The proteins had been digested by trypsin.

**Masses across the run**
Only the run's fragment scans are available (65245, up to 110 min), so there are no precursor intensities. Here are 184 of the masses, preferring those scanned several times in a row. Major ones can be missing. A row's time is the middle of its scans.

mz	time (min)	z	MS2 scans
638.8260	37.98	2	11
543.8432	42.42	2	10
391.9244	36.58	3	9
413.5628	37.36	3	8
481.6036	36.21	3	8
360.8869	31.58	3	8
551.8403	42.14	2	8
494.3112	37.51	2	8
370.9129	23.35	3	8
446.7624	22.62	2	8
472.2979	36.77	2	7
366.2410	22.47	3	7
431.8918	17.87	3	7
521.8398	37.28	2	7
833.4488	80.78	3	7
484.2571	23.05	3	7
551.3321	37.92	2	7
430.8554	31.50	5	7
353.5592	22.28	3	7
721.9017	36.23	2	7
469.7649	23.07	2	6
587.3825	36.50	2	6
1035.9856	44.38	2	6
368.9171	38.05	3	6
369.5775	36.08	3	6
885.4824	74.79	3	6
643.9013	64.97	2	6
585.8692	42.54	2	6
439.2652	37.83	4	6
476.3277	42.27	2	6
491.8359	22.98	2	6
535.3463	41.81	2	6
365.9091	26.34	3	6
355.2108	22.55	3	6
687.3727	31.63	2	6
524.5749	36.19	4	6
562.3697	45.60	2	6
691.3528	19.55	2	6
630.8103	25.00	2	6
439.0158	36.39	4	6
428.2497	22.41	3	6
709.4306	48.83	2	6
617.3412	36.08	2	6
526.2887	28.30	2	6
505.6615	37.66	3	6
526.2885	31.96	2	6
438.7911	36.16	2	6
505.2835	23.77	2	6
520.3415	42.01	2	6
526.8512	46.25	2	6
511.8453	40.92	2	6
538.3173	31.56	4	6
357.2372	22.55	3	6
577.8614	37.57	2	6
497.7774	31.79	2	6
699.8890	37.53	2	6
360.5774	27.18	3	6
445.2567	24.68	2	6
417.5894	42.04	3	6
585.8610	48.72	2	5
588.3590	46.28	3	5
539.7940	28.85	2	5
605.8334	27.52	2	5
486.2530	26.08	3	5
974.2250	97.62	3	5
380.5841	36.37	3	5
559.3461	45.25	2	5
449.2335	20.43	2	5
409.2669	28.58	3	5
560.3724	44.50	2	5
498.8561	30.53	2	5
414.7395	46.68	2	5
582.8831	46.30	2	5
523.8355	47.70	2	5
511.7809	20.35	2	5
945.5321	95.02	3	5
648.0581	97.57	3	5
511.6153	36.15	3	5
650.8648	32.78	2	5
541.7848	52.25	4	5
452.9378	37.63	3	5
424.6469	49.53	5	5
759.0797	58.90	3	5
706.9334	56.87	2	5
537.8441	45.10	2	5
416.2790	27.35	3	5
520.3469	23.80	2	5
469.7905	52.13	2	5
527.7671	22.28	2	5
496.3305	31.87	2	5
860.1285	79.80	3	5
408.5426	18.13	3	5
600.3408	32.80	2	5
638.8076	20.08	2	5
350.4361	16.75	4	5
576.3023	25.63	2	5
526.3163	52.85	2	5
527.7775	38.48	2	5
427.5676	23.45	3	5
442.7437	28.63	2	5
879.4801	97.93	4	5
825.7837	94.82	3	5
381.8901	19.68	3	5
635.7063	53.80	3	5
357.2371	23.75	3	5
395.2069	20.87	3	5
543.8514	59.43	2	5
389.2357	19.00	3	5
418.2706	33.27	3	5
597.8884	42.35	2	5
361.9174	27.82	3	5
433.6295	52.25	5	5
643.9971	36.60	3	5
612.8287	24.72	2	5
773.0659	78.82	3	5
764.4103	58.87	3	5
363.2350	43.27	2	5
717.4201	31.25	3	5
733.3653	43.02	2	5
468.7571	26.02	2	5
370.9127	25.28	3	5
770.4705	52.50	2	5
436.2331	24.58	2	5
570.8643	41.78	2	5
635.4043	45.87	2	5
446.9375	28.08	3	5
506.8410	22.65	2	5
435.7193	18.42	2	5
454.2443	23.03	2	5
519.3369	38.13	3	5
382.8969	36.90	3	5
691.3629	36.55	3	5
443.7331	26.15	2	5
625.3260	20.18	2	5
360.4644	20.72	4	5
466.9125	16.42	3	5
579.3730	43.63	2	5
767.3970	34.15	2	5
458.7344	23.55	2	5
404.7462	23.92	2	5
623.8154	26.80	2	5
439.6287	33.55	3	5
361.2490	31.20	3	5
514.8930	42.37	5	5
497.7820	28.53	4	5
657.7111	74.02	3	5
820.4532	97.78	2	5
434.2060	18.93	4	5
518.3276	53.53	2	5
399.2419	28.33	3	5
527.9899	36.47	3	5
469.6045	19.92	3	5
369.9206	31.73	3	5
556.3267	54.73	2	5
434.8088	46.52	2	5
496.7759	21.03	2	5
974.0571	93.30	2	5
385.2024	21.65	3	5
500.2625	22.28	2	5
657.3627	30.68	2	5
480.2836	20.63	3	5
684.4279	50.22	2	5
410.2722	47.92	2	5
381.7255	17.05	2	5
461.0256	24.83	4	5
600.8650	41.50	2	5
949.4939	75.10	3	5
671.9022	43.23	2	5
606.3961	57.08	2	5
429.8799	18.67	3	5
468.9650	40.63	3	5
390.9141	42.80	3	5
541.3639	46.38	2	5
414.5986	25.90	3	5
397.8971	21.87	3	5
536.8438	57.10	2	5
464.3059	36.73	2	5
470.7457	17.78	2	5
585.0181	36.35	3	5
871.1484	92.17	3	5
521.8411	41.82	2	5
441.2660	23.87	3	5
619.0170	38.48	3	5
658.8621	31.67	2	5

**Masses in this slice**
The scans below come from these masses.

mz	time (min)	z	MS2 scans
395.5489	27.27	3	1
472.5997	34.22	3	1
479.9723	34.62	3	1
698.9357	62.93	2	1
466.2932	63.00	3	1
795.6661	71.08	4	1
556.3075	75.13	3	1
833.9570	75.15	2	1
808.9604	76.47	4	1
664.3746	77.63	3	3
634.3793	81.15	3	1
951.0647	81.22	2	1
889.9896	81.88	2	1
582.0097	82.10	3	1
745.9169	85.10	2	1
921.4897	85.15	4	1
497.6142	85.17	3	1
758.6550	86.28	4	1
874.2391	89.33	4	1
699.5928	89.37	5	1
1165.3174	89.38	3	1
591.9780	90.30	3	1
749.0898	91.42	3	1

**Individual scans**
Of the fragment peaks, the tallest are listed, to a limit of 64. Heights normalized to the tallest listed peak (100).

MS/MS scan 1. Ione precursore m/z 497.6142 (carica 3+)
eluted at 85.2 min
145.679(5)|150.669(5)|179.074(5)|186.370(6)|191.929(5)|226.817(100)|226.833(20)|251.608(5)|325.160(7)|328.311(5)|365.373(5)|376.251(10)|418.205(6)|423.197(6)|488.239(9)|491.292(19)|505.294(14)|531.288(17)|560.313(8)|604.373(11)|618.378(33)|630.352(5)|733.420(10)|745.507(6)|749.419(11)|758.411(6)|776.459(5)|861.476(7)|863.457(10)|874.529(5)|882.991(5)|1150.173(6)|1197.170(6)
Interpretation: [TMTpro]-WLEQVLNER
How sure: 0.99
Interpreted peaks: y3 +NER at 418.205, y4 +L at 531.288, y5 +V at 630.352, y6 +Q at 758.411, b1 +[TMTpro]-W at 491.292, b2 +L at 604.373, b3 +E at 733.420, b4 +Q at 861.476

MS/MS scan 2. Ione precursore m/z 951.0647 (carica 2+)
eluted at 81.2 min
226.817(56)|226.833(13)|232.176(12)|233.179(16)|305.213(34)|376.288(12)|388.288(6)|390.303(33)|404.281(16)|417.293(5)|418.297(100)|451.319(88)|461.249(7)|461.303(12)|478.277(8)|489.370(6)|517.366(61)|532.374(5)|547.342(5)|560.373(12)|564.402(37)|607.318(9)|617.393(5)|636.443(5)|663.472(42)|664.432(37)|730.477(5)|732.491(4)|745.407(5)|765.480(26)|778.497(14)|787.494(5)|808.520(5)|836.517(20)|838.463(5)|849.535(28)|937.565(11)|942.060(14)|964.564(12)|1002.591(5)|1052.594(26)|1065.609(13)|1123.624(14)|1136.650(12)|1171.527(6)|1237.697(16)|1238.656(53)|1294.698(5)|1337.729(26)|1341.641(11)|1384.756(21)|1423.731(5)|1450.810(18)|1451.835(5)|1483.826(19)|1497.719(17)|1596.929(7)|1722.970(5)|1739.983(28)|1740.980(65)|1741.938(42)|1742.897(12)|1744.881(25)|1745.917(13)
Interpretation: [TMTpro]-IVFTATDADVIK[TMTpro]
How sure: 0.99
Interpreted peaks: y1 +K[TMTpro] at 451.319, y2 +I at 564.402, y3 +V at 663.472, y4 +D at 778.497, y5 +A at 849.535, y6 +D at 964.564, y7 +T at 1065.609, y8 +A at 1136.650, y9 +T at 1237.697, y10 +F at 1384.756, y11 +V at 1483.826, b1 +[TMTpro]-I at 418.297, b2 +V at 517.366, b3 +F at 664.432, b4 +T at 765.480, b5 +A at 836.517, b6 +T at 937.565, b7 +D at 1052.594, b8 +A at 1123.624, b9 +D at 1238.656, b10 +V at 1337.729, b11 +I at 1450.810, a1 at 390.303, a2 at 489.370, a3 at 636.443, a5 at 808.520, p-H2O^2 at 942.060, tag ion at 305.213

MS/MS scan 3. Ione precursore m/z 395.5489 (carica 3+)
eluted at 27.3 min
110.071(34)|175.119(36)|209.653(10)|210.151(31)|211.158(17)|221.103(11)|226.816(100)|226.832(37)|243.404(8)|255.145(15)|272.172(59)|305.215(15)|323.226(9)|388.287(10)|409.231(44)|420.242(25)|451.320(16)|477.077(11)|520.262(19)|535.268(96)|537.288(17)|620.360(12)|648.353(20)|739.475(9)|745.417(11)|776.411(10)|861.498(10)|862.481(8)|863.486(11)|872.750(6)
Interpretation: [TMTpro]-DDLQHPR
How sure: 0.99
Interpreted peaks: y1 +R at 175.119, y2 +P at 272.172, y3 +H at 409.231, y4 +Q at 537.288, b1 +[TMTpro]-D at 420.242, b2 +D at 535.268, b3 +L at 648.353, b4 +Q at 776.411, y2-NH3 at 255.145, y4-NH3 at 520.262, a3 at 620.360, Imm-H at 110.071, tag ion at 305.215

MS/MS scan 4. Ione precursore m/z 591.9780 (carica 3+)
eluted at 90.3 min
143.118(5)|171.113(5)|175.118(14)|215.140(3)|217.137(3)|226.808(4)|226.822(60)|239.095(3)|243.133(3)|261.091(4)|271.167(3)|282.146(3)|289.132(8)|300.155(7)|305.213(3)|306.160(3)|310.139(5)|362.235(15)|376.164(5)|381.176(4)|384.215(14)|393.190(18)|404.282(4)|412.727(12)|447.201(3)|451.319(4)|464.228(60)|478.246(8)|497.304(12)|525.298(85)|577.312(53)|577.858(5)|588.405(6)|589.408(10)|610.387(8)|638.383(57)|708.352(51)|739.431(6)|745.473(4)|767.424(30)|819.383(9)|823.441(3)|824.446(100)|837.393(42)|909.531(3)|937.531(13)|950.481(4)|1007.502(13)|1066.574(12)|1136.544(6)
Interpretation: [TMTpro]-GYIEGLEMLASMR
How sure: 0.99
Interpreted peaks: y1 +R at 175.118, y2 +M at 306.160, y3 +S at 393.190, y4 +A at 464.228, y5 +L at 577.312, y6 +M at 708.352, y7 +E at 837.393, y8 +L at 950.481, y9 +G at 1007.502, y10 +E at 1136.544, b1 +[TMTpro]-G at 362.235, b2 +Y at 525.298, b3 +I at 638.383, b4 +E at 767.424, b5 +G at 824.446, b6 +L at 937.531, b7 +E at 1066.574, y2-NH3 at 289.132, y3-NH3 at 376.164, y4-NH3 at 447.201, y7-H2O at 819.383, a2 at 497.304, a3 at 610.387, a4 at 739.431, a6 at 909.531, internal GL-CO at 143.118, internal GL at 171.113, internal IE-CO at 215.140, internal IE at 243.133, internal EM at 261.091, internal IEG-H2O at 282.146, internal IEG at 300.155, tag ion at 305.213

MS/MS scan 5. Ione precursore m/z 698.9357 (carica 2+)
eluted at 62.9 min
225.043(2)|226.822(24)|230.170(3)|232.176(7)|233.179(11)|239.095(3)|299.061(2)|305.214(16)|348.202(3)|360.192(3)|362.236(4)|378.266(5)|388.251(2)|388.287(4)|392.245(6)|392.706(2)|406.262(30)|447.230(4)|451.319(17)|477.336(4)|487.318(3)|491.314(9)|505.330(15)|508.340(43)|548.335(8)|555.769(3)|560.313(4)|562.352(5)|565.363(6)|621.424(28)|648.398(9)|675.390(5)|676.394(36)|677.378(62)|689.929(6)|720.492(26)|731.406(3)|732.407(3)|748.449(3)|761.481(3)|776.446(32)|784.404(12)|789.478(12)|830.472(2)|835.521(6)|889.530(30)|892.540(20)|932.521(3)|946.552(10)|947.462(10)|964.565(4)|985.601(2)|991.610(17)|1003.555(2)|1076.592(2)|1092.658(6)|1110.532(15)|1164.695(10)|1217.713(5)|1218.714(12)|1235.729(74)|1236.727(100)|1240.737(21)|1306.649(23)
Interpretation: [TMTpro]-TVGDVLGK[TMTpro]
How sure: 0.99
Interpreted peaks: y1 +K[TMTpro] at 451.319, y2 +G at 508.340, y3 +L at 621.424, y4 +V at 720.492, y5 +D at 835.521, y6 +G at 892.540, y7 +V at 991.610, b1 +[TMTpro]-T at 406.262, b2 +V at 505.330, b3 +G at 562.352, b4 +D at 677.378, b5 +V at 776.446, b6 +L at 889.530, b7 +G at 946.552, y2-NH3 at 491.314, b2-H2O at 487.318, a1 at 378.266, a2 at 477.336, a5 at 748.449, p-H2O^2 at 689.929, tag ion at 305.214

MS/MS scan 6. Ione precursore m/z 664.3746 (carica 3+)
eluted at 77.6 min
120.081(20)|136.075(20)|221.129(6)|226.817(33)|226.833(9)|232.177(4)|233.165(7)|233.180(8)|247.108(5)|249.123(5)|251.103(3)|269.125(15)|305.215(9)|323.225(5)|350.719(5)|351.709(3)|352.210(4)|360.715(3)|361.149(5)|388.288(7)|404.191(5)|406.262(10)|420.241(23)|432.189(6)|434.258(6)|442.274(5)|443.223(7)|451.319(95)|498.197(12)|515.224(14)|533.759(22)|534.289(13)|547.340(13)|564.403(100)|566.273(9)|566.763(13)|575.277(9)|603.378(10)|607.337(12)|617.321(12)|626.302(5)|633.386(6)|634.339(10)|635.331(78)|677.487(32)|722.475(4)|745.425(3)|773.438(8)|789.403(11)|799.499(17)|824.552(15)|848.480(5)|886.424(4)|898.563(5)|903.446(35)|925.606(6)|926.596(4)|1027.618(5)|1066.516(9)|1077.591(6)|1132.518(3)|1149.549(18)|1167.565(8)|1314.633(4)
Interpretation: unknown

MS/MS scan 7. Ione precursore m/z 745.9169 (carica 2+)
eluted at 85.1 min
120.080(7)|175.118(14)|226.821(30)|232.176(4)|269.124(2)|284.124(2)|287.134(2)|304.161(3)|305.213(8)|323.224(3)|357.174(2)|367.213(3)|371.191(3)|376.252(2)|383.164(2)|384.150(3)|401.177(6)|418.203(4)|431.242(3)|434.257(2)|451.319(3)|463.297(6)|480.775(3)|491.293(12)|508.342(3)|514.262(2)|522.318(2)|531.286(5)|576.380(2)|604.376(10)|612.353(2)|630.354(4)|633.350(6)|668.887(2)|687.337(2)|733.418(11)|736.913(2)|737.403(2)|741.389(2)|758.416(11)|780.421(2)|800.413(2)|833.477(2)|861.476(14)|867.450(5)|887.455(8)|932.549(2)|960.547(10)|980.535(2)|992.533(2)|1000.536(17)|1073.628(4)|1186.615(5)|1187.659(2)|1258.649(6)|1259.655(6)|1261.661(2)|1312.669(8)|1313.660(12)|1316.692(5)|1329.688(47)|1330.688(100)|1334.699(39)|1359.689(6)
Same neutral mass as scan 1, at another charge and at about the same time. Shared peaks include that scan's b1, b2, b3, b4, y3, y4, y5 and y6.
Interpretation: [TMTpro]-WLEQVLNER
How sure: 0.99
Interpreted peaks: y1 +R at 175.118, y2 +E at 304.161, y3 +N at 418.203, y4 +L at 531.286, y5 +V at 630.354, y6 +Q at 758.416, y7 +E at 887.455, y8 +L at 1000.536, b1 +[TMTpro]-W at 491.293, b2 +L at 604.376, b3 +E at 733.418, b4 +Q at 861.476, b5 +V at 960.547, b6 +L at 1073.628, y2-NH3 at 287.134, y3-NH3 at 401.177, y4-NH3 at 514.262, y6-NH3 at 741.389, a1 at 463.297, a2 at 576.380, a4 at 833.477, a5 at 932.549, p-H2O^2 at 736.913, p-NH3^2 at 737.403, internal EQV at 357.174, internal LEQ at 371.191, tag ion at 305.213

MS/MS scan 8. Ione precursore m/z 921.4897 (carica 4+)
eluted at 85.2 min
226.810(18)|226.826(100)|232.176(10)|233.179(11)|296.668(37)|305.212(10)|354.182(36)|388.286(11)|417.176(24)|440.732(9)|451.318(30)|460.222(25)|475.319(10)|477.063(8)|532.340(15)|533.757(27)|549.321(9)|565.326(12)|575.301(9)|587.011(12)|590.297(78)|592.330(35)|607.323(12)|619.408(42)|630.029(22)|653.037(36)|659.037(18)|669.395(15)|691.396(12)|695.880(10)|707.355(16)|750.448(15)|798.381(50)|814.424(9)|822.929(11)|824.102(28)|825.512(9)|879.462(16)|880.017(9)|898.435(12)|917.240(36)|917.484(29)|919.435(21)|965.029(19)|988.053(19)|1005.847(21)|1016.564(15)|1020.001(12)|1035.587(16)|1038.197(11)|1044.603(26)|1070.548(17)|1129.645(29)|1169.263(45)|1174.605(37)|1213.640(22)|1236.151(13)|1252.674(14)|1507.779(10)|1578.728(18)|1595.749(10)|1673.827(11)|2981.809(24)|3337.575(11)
Interpretation: [TMTpro]-GLGHTGGTLDK[TMTpro]LESIPGFDIFPDDNRFR
How sure: 0.99
Interpreted peaks: y4 at 592.330, y4^2 at 296.668, y5 +D at 707.355, y5^2 at 354.182, y7 +PD at 919.435, y7^2 at 460.222, y8^2 +F at 533.757, y9^2 +I at 590.297, y13 at 1595.749, y13^2 at 798.381, y15^2 +SI at 898.435, y18^3 +K[TMTpro]LE at 824.102, y24^2 at 1507.779, b2 +[TMTpro]-GL at 475.319, b3 +G at 532.340, b4 +H at 669.395, b10 at 1213.640, b10^2 at 607.323, b11^3 +K[TMTpro] at 549.321, b12^2 +L at 880.017, b12^3 at 587.011, b13^3 +E at 630.029, b14^2 +S at 988.053, b14^3 at 659.037, b15^2 +I at 1044.603, b19^2 at 1252.674, y4-NH3 at 575.301, y13-NH3 at 1578.728, b15-H2O^2 at 1035.587, p-NH3^4 at 917.240, internal PGFD at 417.176, tag ion at 305.212, p-NH3^4 13C at 917.484
Probably mixed in: [TMTpro]-AGLNEINLPELQAGSSIMPAK[TMTpro] [z=3] - y1 at 451.318, y3 at 619.408, y4 at 750.448, b7 at 1016.564, b8 at 1129.645

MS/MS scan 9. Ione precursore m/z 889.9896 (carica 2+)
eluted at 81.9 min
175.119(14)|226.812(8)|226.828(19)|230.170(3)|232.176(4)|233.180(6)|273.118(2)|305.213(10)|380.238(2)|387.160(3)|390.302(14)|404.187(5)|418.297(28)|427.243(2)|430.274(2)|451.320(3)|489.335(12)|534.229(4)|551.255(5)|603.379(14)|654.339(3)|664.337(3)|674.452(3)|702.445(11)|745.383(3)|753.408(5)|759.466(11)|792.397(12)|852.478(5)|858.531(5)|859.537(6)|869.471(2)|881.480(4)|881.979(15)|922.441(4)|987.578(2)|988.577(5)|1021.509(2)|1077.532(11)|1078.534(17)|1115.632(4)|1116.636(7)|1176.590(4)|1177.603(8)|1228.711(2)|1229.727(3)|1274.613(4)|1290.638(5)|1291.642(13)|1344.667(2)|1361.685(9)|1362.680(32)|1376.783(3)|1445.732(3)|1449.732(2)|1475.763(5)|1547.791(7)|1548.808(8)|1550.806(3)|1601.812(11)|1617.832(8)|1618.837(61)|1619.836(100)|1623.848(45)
Interpretation: [TMTpro]-LANVGVEQIFGGDR
How sure: 0.99
Interpreted peaks: y1 +R at 175.119, y4 +GGD at 404.187, y5 +F at 551.255, y6 +I at 664.337, y7 +Q at 792.397, y10 +GVE at 1077.532, y11 +V at 1176.590, y12 +N at 1290.638, y13 +A at 1361.685, b1 +[TMTpro]-L at 418.297, b2 +A at 489.335, b3 +N at 603.379, b4 +V at 702.445, b5 +G at 759.466, b6 +V at 858.531, b7 +E at 987.578, b8 +Q at 1115.632, b9 +I at 1228.711, y2-NH3 at 273.118, y4-NH3 at 387.160, y5-NH3 at 534.229, y13-NH3 at 1344.667, a1 at 390.302, a4 at 674.452, p-NH3^2 at 881.480, tag ion at 305.213

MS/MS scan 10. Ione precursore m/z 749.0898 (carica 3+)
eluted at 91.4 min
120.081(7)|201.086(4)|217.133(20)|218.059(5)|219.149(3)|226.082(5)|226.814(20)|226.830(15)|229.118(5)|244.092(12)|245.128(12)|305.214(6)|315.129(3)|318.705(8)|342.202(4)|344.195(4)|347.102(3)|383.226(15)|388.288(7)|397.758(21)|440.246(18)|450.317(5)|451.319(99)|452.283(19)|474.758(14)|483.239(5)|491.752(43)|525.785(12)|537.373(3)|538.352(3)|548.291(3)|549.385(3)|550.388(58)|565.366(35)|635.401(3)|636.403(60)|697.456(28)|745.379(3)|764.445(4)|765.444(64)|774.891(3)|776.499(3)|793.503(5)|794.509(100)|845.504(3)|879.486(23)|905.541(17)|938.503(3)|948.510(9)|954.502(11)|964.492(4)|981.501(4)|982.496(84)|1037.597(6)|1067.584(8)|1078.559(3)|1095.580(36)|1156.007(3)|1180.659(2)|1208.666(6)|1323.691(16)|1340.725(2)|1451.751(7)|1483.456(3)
Interpretation: [TMTpro]-FLAENCLLDQPFVK[TMTpro]
How sure: 0.99
Interpreted peaks: y1 +K[TMTpro] at 451.319, y2 +V at 550.388, y3 +F at 697.456, y4 +P at 794.509, y4^2 at 397.758, y6 +DQ at 1037.597, b1 +[TMTpro]-F at 452.283, b2 +L at 565.366, b3 +A at 636.403, b4 +E at 765.444, b5 +N at 879.486, b6 +C at 982.496, b7 +L at 1095.580, b8 +L at 1208.666, b9 +D at 1323.691, b10 +Q at 1451.751, y4-H2O at 776.499, y5-NH3 at 905.541, b6-H2O at 964.492, b7-NH3 at 1078.559, a2 at 537.373, a6 at 954.502, a7 at 1067.584, internal AE at 201.086, internal PF-CO at 217.133, internal NC at 218.059, internal EN-H2O at 226.082, internal LD at 229.118, internal EN at 244.092, internal PF at 245.128, internal AEN at 315.129, internal LLD at 342.202, internal PFV at 344.195, internal ENC at 347.102, Imm-F at 120.081, tag ion at 305.214

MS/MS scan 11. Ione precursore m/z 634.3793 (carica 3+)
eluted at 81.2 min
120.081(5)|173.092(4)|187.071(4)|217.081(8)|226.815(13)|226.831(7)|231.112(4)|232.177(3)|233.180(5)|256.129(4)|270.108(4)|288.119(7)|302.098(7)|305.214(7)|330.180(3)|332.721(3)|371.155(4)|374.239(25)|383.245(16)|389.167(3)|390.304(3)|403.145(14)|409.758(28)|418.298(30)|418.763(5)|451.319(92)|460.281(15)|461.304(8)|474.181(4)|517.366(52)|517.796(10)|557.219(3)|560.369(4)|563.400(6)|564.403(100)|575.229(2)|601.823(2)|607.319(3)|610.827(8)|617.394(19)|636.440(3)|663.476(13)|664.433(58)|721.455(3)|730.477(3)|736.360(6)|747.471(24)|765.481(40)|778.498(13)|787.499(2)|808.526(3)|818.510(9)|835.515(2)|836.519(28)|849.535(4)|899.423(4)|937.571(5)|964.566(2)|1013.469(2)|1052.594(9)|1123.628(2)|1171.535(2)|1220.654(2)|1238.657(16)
The same neutral mass as scan 2, at another charge and at about the same time. Shared peaks include that scan's b8, b9, y1, y2, y3, y4, y5 and y6.
Interpretation: [TMTpro]-IVFTATDADVIK[TMTpro]
How sure: 0.99
Interpreted peaks: y1 +K[TMTpro] at 451.319, y2 +I at 564.403, y3 +V at 663.476, y4 +D at 778.498, y5 +A at 849.535, y6 +D at 964.566, b1 +[TMTpro]-I at 418.298, b2 +V at 517.366, b3 +F at 664.433, b4 +T at 765.481, b5 +A at 836.519, b6 +T at 937.571, b7 +D at 1052.594, b8 +A at 1123.628, b9 +D at 1238.657, b4-H2O at 747.471, b5-H2O at 818.510, b9-H2O at 1220.654, a1 at 390.304, a3 at 636.440, a5 at 808.526, internal TA at 173.092, internal DA at 187.071, internal TD at 217.081, internal ATD-H2O at 270.108, internal ATD at 288.119, internal DAD at 302.098, internal TATD at 389.167, internal TDAD at 403.145, Imm-F at 120.081, tag ion at 305.214

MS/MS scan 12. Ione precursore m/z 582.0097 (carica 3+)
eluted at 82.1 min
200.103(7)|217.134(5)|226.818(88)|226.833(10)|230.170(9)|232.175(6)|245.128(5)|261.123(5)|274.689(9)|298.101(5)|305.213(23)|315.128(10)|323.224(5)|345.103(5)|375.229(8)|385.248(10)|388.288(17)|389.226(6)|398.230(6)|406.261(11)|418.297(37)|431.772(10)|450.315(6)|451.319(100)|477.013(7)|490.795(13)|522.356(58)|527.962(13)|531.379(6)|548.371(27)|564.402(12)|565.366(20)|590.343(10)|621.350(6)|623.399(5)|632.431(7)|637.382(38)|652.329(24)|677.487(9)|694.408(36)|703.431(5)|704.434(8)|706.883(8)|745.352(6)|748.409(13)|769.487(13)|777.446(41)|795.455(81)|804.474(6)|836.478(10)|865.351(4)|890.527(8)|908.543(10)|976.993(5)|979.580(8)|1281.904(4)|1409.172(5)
Interpretation: [TMTpro]-LFETIAQDAK[TMTpro]
How sure: 0.99
Interpreted peaks: y1 +K[TMTpro] at 451.319, y2 +A at 522.356, y3 +D at 637.382, y5 +AQ at 836.478, b1 +[TMTpro]-L at 418.297, b2 +F at 565.366, b3 +E at 694.408, b4 +T at 795.455, b5 +I at 908.543, b6 +A at 979.580, y4-NH3 at 748.409, b4-H2O at 777.446, b5-H2O at 890.527, internal AQ at 200.103, internal AQD at 315.128, tag ion at 305.213

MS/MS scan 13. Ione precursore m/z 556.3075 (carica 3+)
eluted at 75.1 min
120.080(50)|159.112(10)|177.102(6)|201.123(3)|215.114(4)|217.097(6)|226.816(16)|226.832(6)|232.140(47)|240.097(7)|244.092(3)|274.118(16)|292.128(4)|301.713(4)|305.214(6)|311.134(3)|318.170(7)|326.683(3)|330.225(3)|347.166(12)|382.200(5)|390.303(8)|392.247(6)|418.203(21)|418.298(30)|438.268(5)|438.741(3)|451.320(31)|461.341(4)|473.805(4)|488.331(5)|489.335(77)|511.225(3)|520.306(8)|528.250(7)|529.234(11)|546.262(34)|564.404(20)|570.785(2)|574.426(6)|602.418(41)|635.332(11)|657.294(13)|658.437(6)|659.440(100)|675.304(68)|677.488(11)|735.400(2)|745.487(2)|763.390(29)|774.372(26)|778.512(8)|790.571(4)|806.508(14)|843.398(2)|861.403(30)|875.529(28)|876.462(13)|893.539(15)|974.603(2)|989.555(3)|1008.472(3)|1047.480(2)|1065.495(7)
Interpretation: [TMTpro]-LALGFSVEQADGR
How sure: 0.99
Interpreted peaks: y2 +GR at 232.140, y3 +D at 347.166, y4 +A at 418.203, y5 +Q at 546.262, y6 +E at 675.304, y7 +V at 774.372, y8 +S at 861.403, y9 +F at 1008.472, y10 +G at 1065.495, b1 +[TMTpro]-L at 418.298, b2 +A at 489.335, b3 +L at 602.418, b4 +G at 659.440, b5 +F at 806.508, b6 +S at 893.539, y2-NH3 at 215.114, y5-H2O at 528.250, y5-NH3 at 529.234, y6-H2O at 657.294, y8-H2O at 843.398, y10-H2O at 1047.480, b6-H2O at 875.529, b7-H2O at 974.603, a1 at 390.303, a2 at 461.341, a3 at 574.426, a5 at 778.512, internal ADG at 244.092, internal GFS-H2O at 274.118, internal GFS at 292.128, Imm-F at 120.080, tag ion at 305.214

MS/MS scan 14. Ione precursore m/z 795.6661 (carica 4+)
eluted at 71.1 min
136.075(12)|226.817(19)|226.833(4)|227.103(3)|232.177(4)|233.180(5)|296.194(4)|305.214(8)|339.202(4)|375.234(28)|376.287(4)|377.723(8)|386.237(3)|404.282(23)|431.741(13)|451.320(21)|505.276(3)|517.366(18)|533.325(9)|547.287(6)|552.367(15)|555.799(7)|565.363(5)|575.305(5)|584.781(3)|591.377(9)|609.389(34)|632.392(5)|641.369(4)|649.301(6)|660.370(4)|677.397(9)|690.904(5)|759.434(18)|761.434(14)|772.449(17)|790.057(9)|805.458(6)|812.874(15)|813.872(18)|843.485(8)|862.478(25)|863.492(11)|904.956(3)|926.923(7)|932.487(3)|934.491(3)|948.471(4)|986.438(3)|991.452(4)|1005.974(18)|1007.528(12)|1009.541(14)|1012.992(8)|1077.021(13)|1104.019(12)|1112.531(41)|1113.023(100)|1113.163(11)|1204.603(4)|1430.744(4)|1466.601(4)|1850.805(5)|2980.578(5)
Interpretation: [TMTpro]-VIC[Carbamidomethyl]QGFTGAQGTFHSEQALAYGTK[TMTpro]
How sure: 0.65
Other possibilities: [TMTpro]-VIC[Carbamidomethyl]QGFTGAQGTFHSEQAIAYGTK[TMTpro] [0.35]
Leucine and isoleucine cannot be told apart here.
Interpreted peaks under the best match: y1 +K[TMTpro] at 451.320, y2 +T at 552.367, y3 +G at 609.389, y4 +Y at 772.449, y5 +A at 843.485, b1 +[TMTpro]-V at 404.282, b2 +I at 517.366, b3 +C[Carbamidomethyl] at 677.397, b4 +Q at 805.458, b5 +G at 862.478, b6 +F at 1009.541, b14^2 at 904.956, b15^2 +S at 948.471, b16^2 +E at 1012.992, b17^2 +Q at 1077.021, b18^2 +A at 1112.531, b20^2 +LA at 1204.603, y3-H2O at 591.377, y3-H2O^2 at 296.194, y4-H2O^2 at 377.723, b18-NH3^2 at 1104.019, a1 at 376.287, Imm-Y at 136.075, tag ion at 305.214, b18^2 13C at 1113.023

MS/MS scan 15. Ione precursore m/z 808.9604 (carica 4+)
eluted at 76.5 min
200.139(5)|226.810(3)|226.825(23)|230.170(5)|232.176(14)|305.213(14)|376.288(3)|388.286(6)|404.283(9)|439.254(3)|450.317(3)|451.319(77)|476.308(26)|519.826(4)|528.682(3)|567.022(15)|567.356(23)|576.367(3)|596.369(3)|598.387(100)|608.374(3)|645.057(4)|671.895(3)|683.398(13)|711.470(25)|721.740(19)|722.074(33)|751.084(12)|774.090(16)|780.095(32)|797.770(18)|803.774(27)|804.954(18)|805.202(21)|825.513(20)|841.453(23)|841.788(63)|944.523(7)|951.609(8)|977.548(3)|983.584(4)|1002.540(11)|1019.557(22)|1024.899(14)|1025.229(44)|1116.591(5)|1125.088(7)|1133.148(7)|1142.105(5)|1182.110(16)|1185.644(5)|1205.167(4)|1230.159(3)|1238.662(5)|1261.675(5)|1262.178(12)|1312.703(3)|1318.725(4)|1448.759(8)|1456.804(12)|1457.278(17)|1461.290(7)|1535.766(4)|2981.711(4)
Interpretation: [TMTpro]-VK[TMTpro]DSLK[TMTpro]DSFDDSSANLFK[TMTpro]
How sure: 0.99
Interpreted peaks: y1 +K[TMTpro] at 451.319, y2 +F at 598.387, y3 +L at 711.470, y4 +N at 825.513, y6 +SA at 983.584, y8 +DS at 1185.644, b1 +[TMTpro]-V at 404.283, b3 +K[TMTpro]D at 951.609, b3^2 at 476.308, b4^2 +S at 519.826, b5^2 +L at 576.367, b6^3 +K[TMTpro] at 528.682, b7^3 +D at 567.022, b9^3 +SF at 645.057, b10^3 +D at 683.398, b11^3 +D at 721.740, b15^2 at 1261.675, b15^3 at 841.453, b5-H2O^2 at 567.356, a1 at 376.288, tag ion at 305.213, b11^3 13C at 722.074, b15^3 13C at 841.788, b15^2 13C at 1262.178

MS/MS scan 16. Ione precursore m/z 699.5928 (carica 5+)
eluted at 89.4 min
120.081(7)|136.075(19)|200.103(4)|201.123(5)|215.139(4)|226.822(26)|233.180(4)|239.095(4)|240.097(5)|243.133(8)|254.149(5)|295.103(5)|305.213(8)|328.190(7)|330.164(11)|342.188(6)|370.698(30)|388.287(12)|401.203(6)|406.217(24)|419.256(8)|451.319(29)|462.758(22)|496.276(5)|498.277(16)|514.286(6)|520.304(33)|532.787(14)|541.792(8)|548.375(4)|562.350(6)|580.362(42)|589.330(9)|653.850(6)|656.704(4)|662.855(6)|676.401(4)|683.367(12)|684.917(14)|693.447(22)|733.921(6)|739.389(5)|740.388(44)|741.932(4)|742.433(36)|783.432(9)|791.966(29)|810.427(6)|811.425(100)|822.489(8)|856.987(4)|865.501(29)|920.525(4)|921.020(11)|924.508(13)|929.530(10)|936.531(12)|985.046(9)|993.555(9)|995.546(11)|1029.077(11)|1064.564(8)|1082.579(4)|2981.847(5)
Interpretation: [TMTpro]-NTYGALASLELAQQFVDK[TMTpro]NELEK[TMTpro]
How sure: 0.99
Interpreted peaks: y1 +K[TMTpro] at 451.319, y2 +E at 580.362, y3 +L at 693.447, y4 +E at 822.489, y5 +N at 936.531, y6^2 +K[TMTpro] at 684.917, y7^2 +D at 742.433, y8^2 +V at 791.966, y9^2 +F at 865.501, y10^2 +Q at 929.530, y11^2 +Q at 993.555, y12^2 +A at 1029.077, b1 +[TMTpro]-N at 419.256, b2 +T at 520.304, b3 +Y at 683.367, b4 +G at 740.388, b5 +A at 811.425, b6 +L at 924.508, b7 +A at 995.546, b8 +S at 1082.579, y2-H2O at 562.350, y6-NH3^2 at 676.401, y7-NH3^2 at 733.921, y9-NH3^2 at 856.987, y10-H2O^2 at 920.525, y10-NH3^2 at 921.020, y11-NH3^2 at 985.046, b8-H2O at 1064.564, a5 at 783.432, internal AQ at 200.103, internal SL at 201.123, internal LE-CO at 215.139, internal LE at 243.133, internal SLE at 330.164, internal ASLE at 401.203, Imm-F at 120.081, Imm-Y at 136.075, tag ion at 305.213

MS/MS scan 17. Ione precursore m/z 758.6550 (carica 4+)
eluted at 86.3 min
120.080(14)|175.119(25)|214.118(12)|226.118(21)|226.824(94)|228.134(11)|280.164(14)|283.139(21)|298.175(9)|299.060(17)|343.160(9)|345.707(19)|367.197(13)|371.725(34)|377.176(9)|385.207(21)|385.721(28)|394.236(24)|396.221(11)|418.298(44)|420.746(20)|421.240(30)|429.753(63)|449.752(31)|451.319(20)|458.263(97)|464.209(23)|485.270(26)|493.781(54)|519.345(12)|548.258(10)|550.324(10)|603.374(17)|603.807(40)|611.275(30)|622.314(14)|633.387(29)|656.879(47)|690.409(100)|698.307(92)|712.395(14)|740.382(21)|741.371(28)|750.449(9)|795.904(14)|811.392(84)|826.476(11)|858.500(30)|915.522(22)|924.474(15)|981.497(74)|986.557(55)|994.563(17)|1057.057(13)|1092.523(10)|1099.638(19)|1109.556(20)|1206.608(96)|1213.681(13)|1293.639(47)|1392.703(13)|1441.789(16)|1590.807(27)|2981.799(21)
Interpretation: [TMTpro]-ITNGPAGALNVEPTVSPQGLLSFSSDR
How sure: 0.99
Interpreted peaks: y1 +R at 175.119, y3 +SD at 377.176, y4 +S at 464.209, y5 +F at 611.275, y6 +S at 698.307, y7 +L at 811.392, y8 +L at 924.474, y9 +G at 981.497, y10 +Q at 1109.556, y11 +P at 1206.608, y11^2 at 603.807, y12 +S at 1293.639, y13 +V at 1392.703, y15 +PT at 1590.807, y15^2 at 795.904, b1 +[TMTpro]-I at 418.298, b2 +T at 519.345, b3 +N at 633.387, b4 +G at 690.409, b6 +PA at 858.500, b7 +G at 915.522, b8 +A at 986.557, b9 +L at 1099.638, b10 +N at 1213.681, b12 +VE at 1441.789, y10-NH3 at 1092.523, internal NV at 214.118, internal PQ at 226.118, internal LN at 228.134, internal PTV-H2O at 280.164, internal PQG at 283.139, internal PTV at 298.175, internal NVE at 343.160, internal PTVS at 385.207, internal PQGL at 396.221, Imm-F at 120.080
Probably mixed in: [TMTpro]-AQVFTDSLNPAPLEALAGR [z=3] - b3 at 603.374, b4 at 750.449, y8 at 826.476, y10 at 994.563

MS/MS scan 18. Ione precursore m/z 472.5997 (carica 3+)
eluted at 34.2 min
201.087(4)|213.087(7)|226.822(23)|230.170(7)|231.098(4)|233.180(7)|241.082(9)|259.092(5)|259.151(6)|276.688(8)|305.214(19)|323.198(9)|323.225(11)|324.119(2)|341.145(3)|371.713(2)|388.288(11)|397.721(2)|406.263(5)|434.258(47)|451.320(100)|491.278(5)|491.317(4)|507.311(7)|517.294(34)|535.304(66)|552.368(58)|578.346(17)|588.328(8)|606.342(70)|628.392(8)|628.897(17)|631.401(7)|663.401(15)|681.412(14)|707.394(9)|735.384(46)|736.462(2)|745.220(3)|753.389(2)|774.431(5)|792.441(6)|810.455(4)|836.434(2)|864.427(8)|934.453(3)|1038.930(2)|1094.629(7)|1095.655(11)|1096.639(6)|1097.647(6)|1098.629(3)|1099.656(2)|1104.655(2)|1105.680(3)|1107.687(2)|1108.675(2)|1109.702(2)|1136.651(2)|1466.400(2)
Interpretation: [TMTpro]-ETAEETK[TMTpro]
How sure: 0.99
Interpreted peaks: y1 +K[TMTpro] at 451.320, y2 +T at 552.368, y2^2 at 276.688, y3 +E at 681.412, y4 +E at 810.455, b1 +[TMTpro]-E at 434.258, b2 +T at 535.304, b3 +A at 606.342, b4 +E at 735.384, b5 +E at 864.427, y3-H2O at 663.401, y4-H2O at 792.441, b2-H2O at 517.294, b3-H2O at 588.328, a1 at 406.263, a2 at 507.311, a3 at 578.346, a4 at 707.394, a5 at 836.434, internal AE at 201.087, internal ET-H2O at 213.087, internal ET at 231.098, internal EE-H2O at 241.082, internal EE at 259.092, tag ion at 305.214

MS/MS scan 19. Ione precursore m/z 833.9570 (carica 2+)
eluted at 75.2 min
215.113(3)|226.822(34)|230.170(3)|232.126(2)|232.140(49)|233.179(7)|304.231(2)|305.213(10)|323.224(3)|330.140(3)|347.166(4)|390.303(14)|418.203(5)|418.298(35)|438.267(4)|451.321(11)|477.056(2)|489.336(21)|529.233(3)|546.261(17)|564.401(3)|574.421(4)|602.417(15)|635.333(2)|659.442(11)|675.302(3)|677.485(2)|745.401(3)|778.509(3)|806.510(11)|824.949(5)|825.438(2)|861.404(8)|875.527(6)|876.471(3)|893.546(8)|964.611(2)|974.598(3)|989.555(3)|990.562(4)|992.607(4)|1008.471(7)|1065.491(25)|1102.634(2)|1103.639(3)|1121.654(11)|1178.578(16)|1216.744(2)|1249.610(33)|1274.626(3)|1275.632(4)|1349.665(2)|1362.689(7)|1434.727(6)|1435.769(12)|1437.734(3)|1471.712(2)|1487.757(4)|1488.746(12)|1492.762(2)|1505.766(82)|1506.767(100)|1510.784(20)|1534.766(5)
Same neutral mass as scan 13, at another charge and at about the same time. Recurring here: that scan's y2, y3, y4, y5, y6, y8, y9 and y10.
Interpretation: [TMTpro]-LALGFSVEQADGR
How sure: 0.99
Interpreted peaks: y2 +GR at 232.140, y3 +D at 347.166, y4 +A at 418.203, y5 +Q at 546.261, y6 +E at 675.302, y8 +SV at 861.404, y9 +F at 1008.471, y10 +G at 1065.491, y11 +L at 1178.578, y12 +A at 1249.610, b1 +[TMTpro]-L at 418.298, b2 +A at 489.336, b3 +L at 602.417, b4 +G at 659.442, b5 +F at 806.510, b6 +S at 893.546, b7 +V at 992.607, b8 +E at 1121.654, b11 +QAD at 1435.769, y2-NH3 at 215.113, y3-NH3 at 330.140, y5-NH3 at 529.233, b6-H2O at 875.527, b7-H2O at 974.598, b8-H2O at 1103.639, a1 at 390.303, a3 at 574.421, a5 at 778.509, a7 at 964.611, p-H2O^2 at 824.949, p-NH3^2 at 825.438, tag ion at 305.213

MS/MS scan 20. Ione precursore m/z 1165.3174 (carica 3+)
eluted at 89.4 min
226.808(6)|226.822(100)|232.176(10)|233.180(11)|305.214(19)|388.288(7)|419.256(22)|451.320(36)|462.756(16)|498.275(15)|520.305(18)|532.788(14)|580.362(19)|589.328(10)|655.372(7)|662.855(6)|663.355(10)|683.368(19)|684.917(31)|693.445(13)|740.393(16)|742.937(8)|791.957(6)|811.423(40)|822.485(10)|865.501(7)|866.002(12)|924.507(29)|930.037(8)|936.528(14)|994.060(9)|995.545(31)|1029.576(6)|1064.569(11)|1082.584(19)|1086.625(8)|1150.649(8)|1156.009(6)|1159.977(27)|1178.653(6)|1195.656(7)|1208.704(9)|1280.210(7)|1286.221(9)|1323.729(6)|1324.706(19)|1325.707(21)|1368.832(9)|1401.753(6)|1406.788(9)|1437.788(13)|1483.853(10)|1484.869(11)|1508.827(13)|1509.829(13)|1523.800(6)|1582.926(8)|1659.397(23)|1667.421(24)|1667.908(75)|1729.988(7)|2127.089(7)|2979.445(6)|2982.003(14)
Same neutral mass as scan 16, at another charge and at about the same time. The peaks in common include that scan's y1, y2, y3, y4, y5, y6^2, y8^2 and y9^2.
Interpretation: [TMTpro]-NTYGALASLELAQQFVDK[TMTpro]NELEK[TMTpro]
How sure: 0.99
Interpreted peaks: y1 +K[TMTpro] at 451.320, y2 +E at 580.362, y3 +L at 693.445, y4 +E at 822.485, y5 +N at 936.528, y6 +K[TMTpro] at 1368.832, y6^2 at 684.917, y7 +D at 1483.853, y8 +V at 1582.926, y8^2 at 791.957, y9 +F at 1729.988, y9^2 at 865.501, b1 +[TMTpro]-N at 419.256, b2 +T at 520.305, b3 +Y at 683.368, b4 +G at 740.393, b5 +A at 811.423, b6 +L at 924.507, b7 +A at 995.545, b8 +S at 1082.584, b9 +L at 1195.656, b10 +E at 1324.706, b11 +L at 1437.788, b12 +A at 1508.827, b8-H2O at 1064.569, a3 at 655.372, tag ion at 305.214, y9^2 13C at 866.002, b10 13C at 1325.707, y7 13C at 1484.869, b12 13C at 1509.829

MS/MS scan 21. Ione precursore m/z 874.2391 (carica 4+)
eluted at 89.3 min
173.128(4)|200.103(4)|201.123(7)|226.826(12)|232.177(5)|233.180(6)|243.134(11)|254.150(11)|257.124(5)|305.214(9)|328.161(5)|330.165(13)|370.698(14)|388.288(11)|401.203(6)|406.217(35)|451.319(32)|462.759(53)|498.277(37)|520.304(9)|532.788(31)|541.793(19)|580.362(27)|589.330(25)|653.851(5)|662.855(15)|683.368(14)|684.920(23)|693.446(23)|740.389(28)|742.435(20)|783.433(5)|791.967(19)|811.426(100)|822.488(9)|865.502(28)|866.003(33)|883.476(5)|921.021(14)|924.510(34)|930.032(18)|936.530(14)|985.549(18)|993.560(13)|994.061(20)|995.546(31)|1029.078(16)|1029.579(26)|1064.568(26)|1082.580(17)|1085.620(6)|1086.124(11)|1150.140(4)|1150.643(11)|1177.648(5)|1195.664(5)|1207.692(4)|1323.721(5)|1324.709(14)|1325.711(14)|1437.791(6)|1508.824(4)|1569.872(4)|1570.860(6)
Same neutral mass as scan 16, in a different charge state and at about the same time. Recurring here: that scan's y4, y5, y6^2, y7^2, y8^2, y9^2, y11^2 and y12^2.
Interpretation: [TMTpro]-NTYGALASLELAQQFVDK[TMTpro]NELEK[TMTpro]
How sure: 0.99
Interpreted peaks: y1 +K[TMTpro] at 451.319, y2 +E at 580.362, y3 +L at 693.446, y4 +E at 822.488, y5 +N at 936.530, y6^2 +K[TMTpro] at 684.920, y7^2 +D at 742.435, y8^2 +V at 791.967, y9^2 +F at 865.502, y11^2 +QQ at 993.560, y12^2 +A at 1029.078, y13^2 +L at 1085.620, y14^2 +E at 1150.140, b2 +[TMTpro]-NT at 520.304, b3 +Y at 683.368, b4 +G at 740.389, b5 +A at 811.426, b6 +L at 924.510, b7 +A at 995.546, b8 +S at 1082.580, b9 +L at 1195.664, b10 +E at 1324.709, b11 +L at 1437.791, b12 +A at 1508.824, y10-NH3^2 at 921.021, b8-H2O at 1064.568, b9-H2O at 1177.648, a5 at 783.433, internal SL-CO at 173.128, internal AQ at 200.103, internal SL at 201.123, internal LE at 243.134, internal QQ at 257.124, internal AQQ at 328.161, internal SLE at 330.165, internal ASLE at 401.203, tag ion at 305.214, y9^2 13C at 866.003, y11^2 13C at 994.061, y12^2 13C at 1029.579, y13^2 13C at 1086.124, y14^2 13C at 1150.643, b10 13C at 1325.711

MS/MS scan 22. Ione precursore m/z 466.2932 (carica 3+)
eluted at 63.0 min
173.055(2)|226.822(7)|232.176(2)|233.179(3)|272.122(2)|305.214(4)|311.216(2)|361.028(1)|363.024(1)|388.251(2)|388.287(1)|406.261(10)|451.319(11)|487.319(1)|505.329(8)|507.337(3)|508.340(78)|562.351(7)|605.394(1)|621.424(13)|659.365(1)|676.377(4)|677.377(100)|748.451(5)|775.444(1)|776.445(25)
The same neutral mass as scan 5, in a different charge state and at about the same time. Recurring here: scan 5's b1, b2, b3, b4, b5, y1, y2 and y3.
Interpretation: [TMTpro]-TVGDVLGK[TMTpro]
How sure: 0.99
Interpreted peaks: y1 +K[TMTpro] at 451.319, y2 +G at 508.340, y3 +L at 621.424, y3^2 at 311.216, b1 +[TMTpro]-T at 406.261, b2 +V at 505.329, b3 +G at 562.351, b4 +D at 677.377, b5 +V at 776.445, b2-H2O at 487.319, b4-H2O at 659.365, a5 at 748.451, internal GD at 173.055, internal VGD at 272.122, tag ion at 305.214

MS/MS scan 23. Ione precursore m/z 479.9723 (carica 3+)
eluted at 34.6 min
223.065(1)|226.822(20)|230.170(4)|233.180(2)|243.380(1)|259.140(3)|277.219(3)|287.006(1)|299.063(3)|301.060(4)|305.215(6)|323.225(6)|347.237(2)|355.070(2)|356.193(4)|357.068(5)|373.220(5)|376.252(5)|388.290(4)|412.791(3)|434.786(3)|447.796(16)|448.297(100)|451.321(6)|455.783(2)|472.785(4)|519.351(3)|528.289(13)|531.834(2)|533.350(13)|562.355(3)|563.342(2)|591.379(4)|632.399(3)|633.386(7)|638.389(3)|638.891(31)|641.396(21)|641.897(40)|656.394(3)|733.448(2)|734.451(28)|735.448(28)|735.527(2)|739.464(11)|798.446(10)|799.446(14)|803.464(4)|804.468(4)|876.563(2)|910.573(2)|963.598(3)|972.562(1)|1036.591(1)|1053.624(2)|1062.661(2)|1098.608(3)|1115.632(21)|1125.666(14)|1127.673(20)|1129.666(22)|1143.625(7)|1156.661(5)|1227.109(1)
Interpretation: [TMTpro]-AVSAK[TMTpro]PTR
How sure: 0.90
Interpreted peaks: y3 +PTR at 373.220, y5 +AK[TMTpro] at 876.563, y6 +S at 963.598, y7 +V at 1062.661, y7^2 at 531.834, b1 +[TMTpro]-A at 376.252, b3 +VS at 562.355, b4 +A at 633.386, b5^2 +K[TMTpro] at 533.350, b7^2 +PT at 632.399, y2-NH3 at 259.140, y3-NH3 at 356.193, tag ion at 305.215

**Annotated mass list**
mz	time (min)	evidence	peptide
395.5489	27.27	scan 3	[TMTpro]-DDLQHPR
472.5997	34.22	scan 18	[TMTpro]-ETAEETK[TMTpro]
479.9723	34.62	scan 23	[TMTpro]-AVSAK[TMTpro]PTR
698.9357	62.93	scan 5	[TMTpro]-TVGDVLGK[TMTpro]
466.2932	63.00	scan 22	[TMTpro]-TVGDVLGK[TMTpro]
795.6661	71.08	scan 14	[TMTpro]-VIC[Carbamidomethyl]QGFTGAQGTFHSEQALAYGTK[TMTpro] (I or L uncertain)
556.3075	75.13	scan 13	[TMTpro]-LALGFSVEQADGR
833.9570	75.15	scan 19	[TMTpro]-LALGFSVEQADGR
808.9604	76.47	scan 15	[TMTpro]-VK[TMTpro]DSLK[TMTpro]DSFDDSSANLFK[TMTpro]
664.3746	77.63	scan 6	unassigned
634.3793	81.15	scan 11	[TMTpro]-IVFTATDADVIK[TMTpro]
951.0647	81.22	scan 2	[TMTpro]-IVFTATDADVIK[TMTpro]
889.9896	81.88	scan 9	[TMTpro]-LANVGVEQIFGGDR
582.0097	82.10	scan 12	[TMTpro]-LFETIAQDAK[TMTpro]
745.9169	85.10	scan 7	[TMTpro]-WLEQVLNER
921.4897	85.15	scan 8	[TMTpro]-GLGHTGGTLDK[TMTpro]LESIPGFDIFPDDNRFR
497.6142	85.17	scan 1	[TMTpro]-WLEQVLNER
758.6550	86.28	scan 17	[TMTpro]-ITNGPAGALNVEPTVSPQGLLSFSSDR
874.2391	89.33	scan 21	[TMTpro]-NTYGALASLELAQQFVDK[TMTpro]NELEK[TMTpro]
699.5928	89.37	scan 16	[TMTpro]-NTYGALASLELAQQFVDK[TMTpro]NELEK[TMTpro]
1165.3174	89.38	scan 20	[TMTpro]-NTYGALASLELAQQFVDK[TMTpro]NELEK[TMTpro]
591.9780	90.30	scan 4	[TMTpro]-GYIEGLEMLASMR
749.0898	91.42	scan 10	[TMTpro]-FLAENCLLDQPFVK[TMTpro]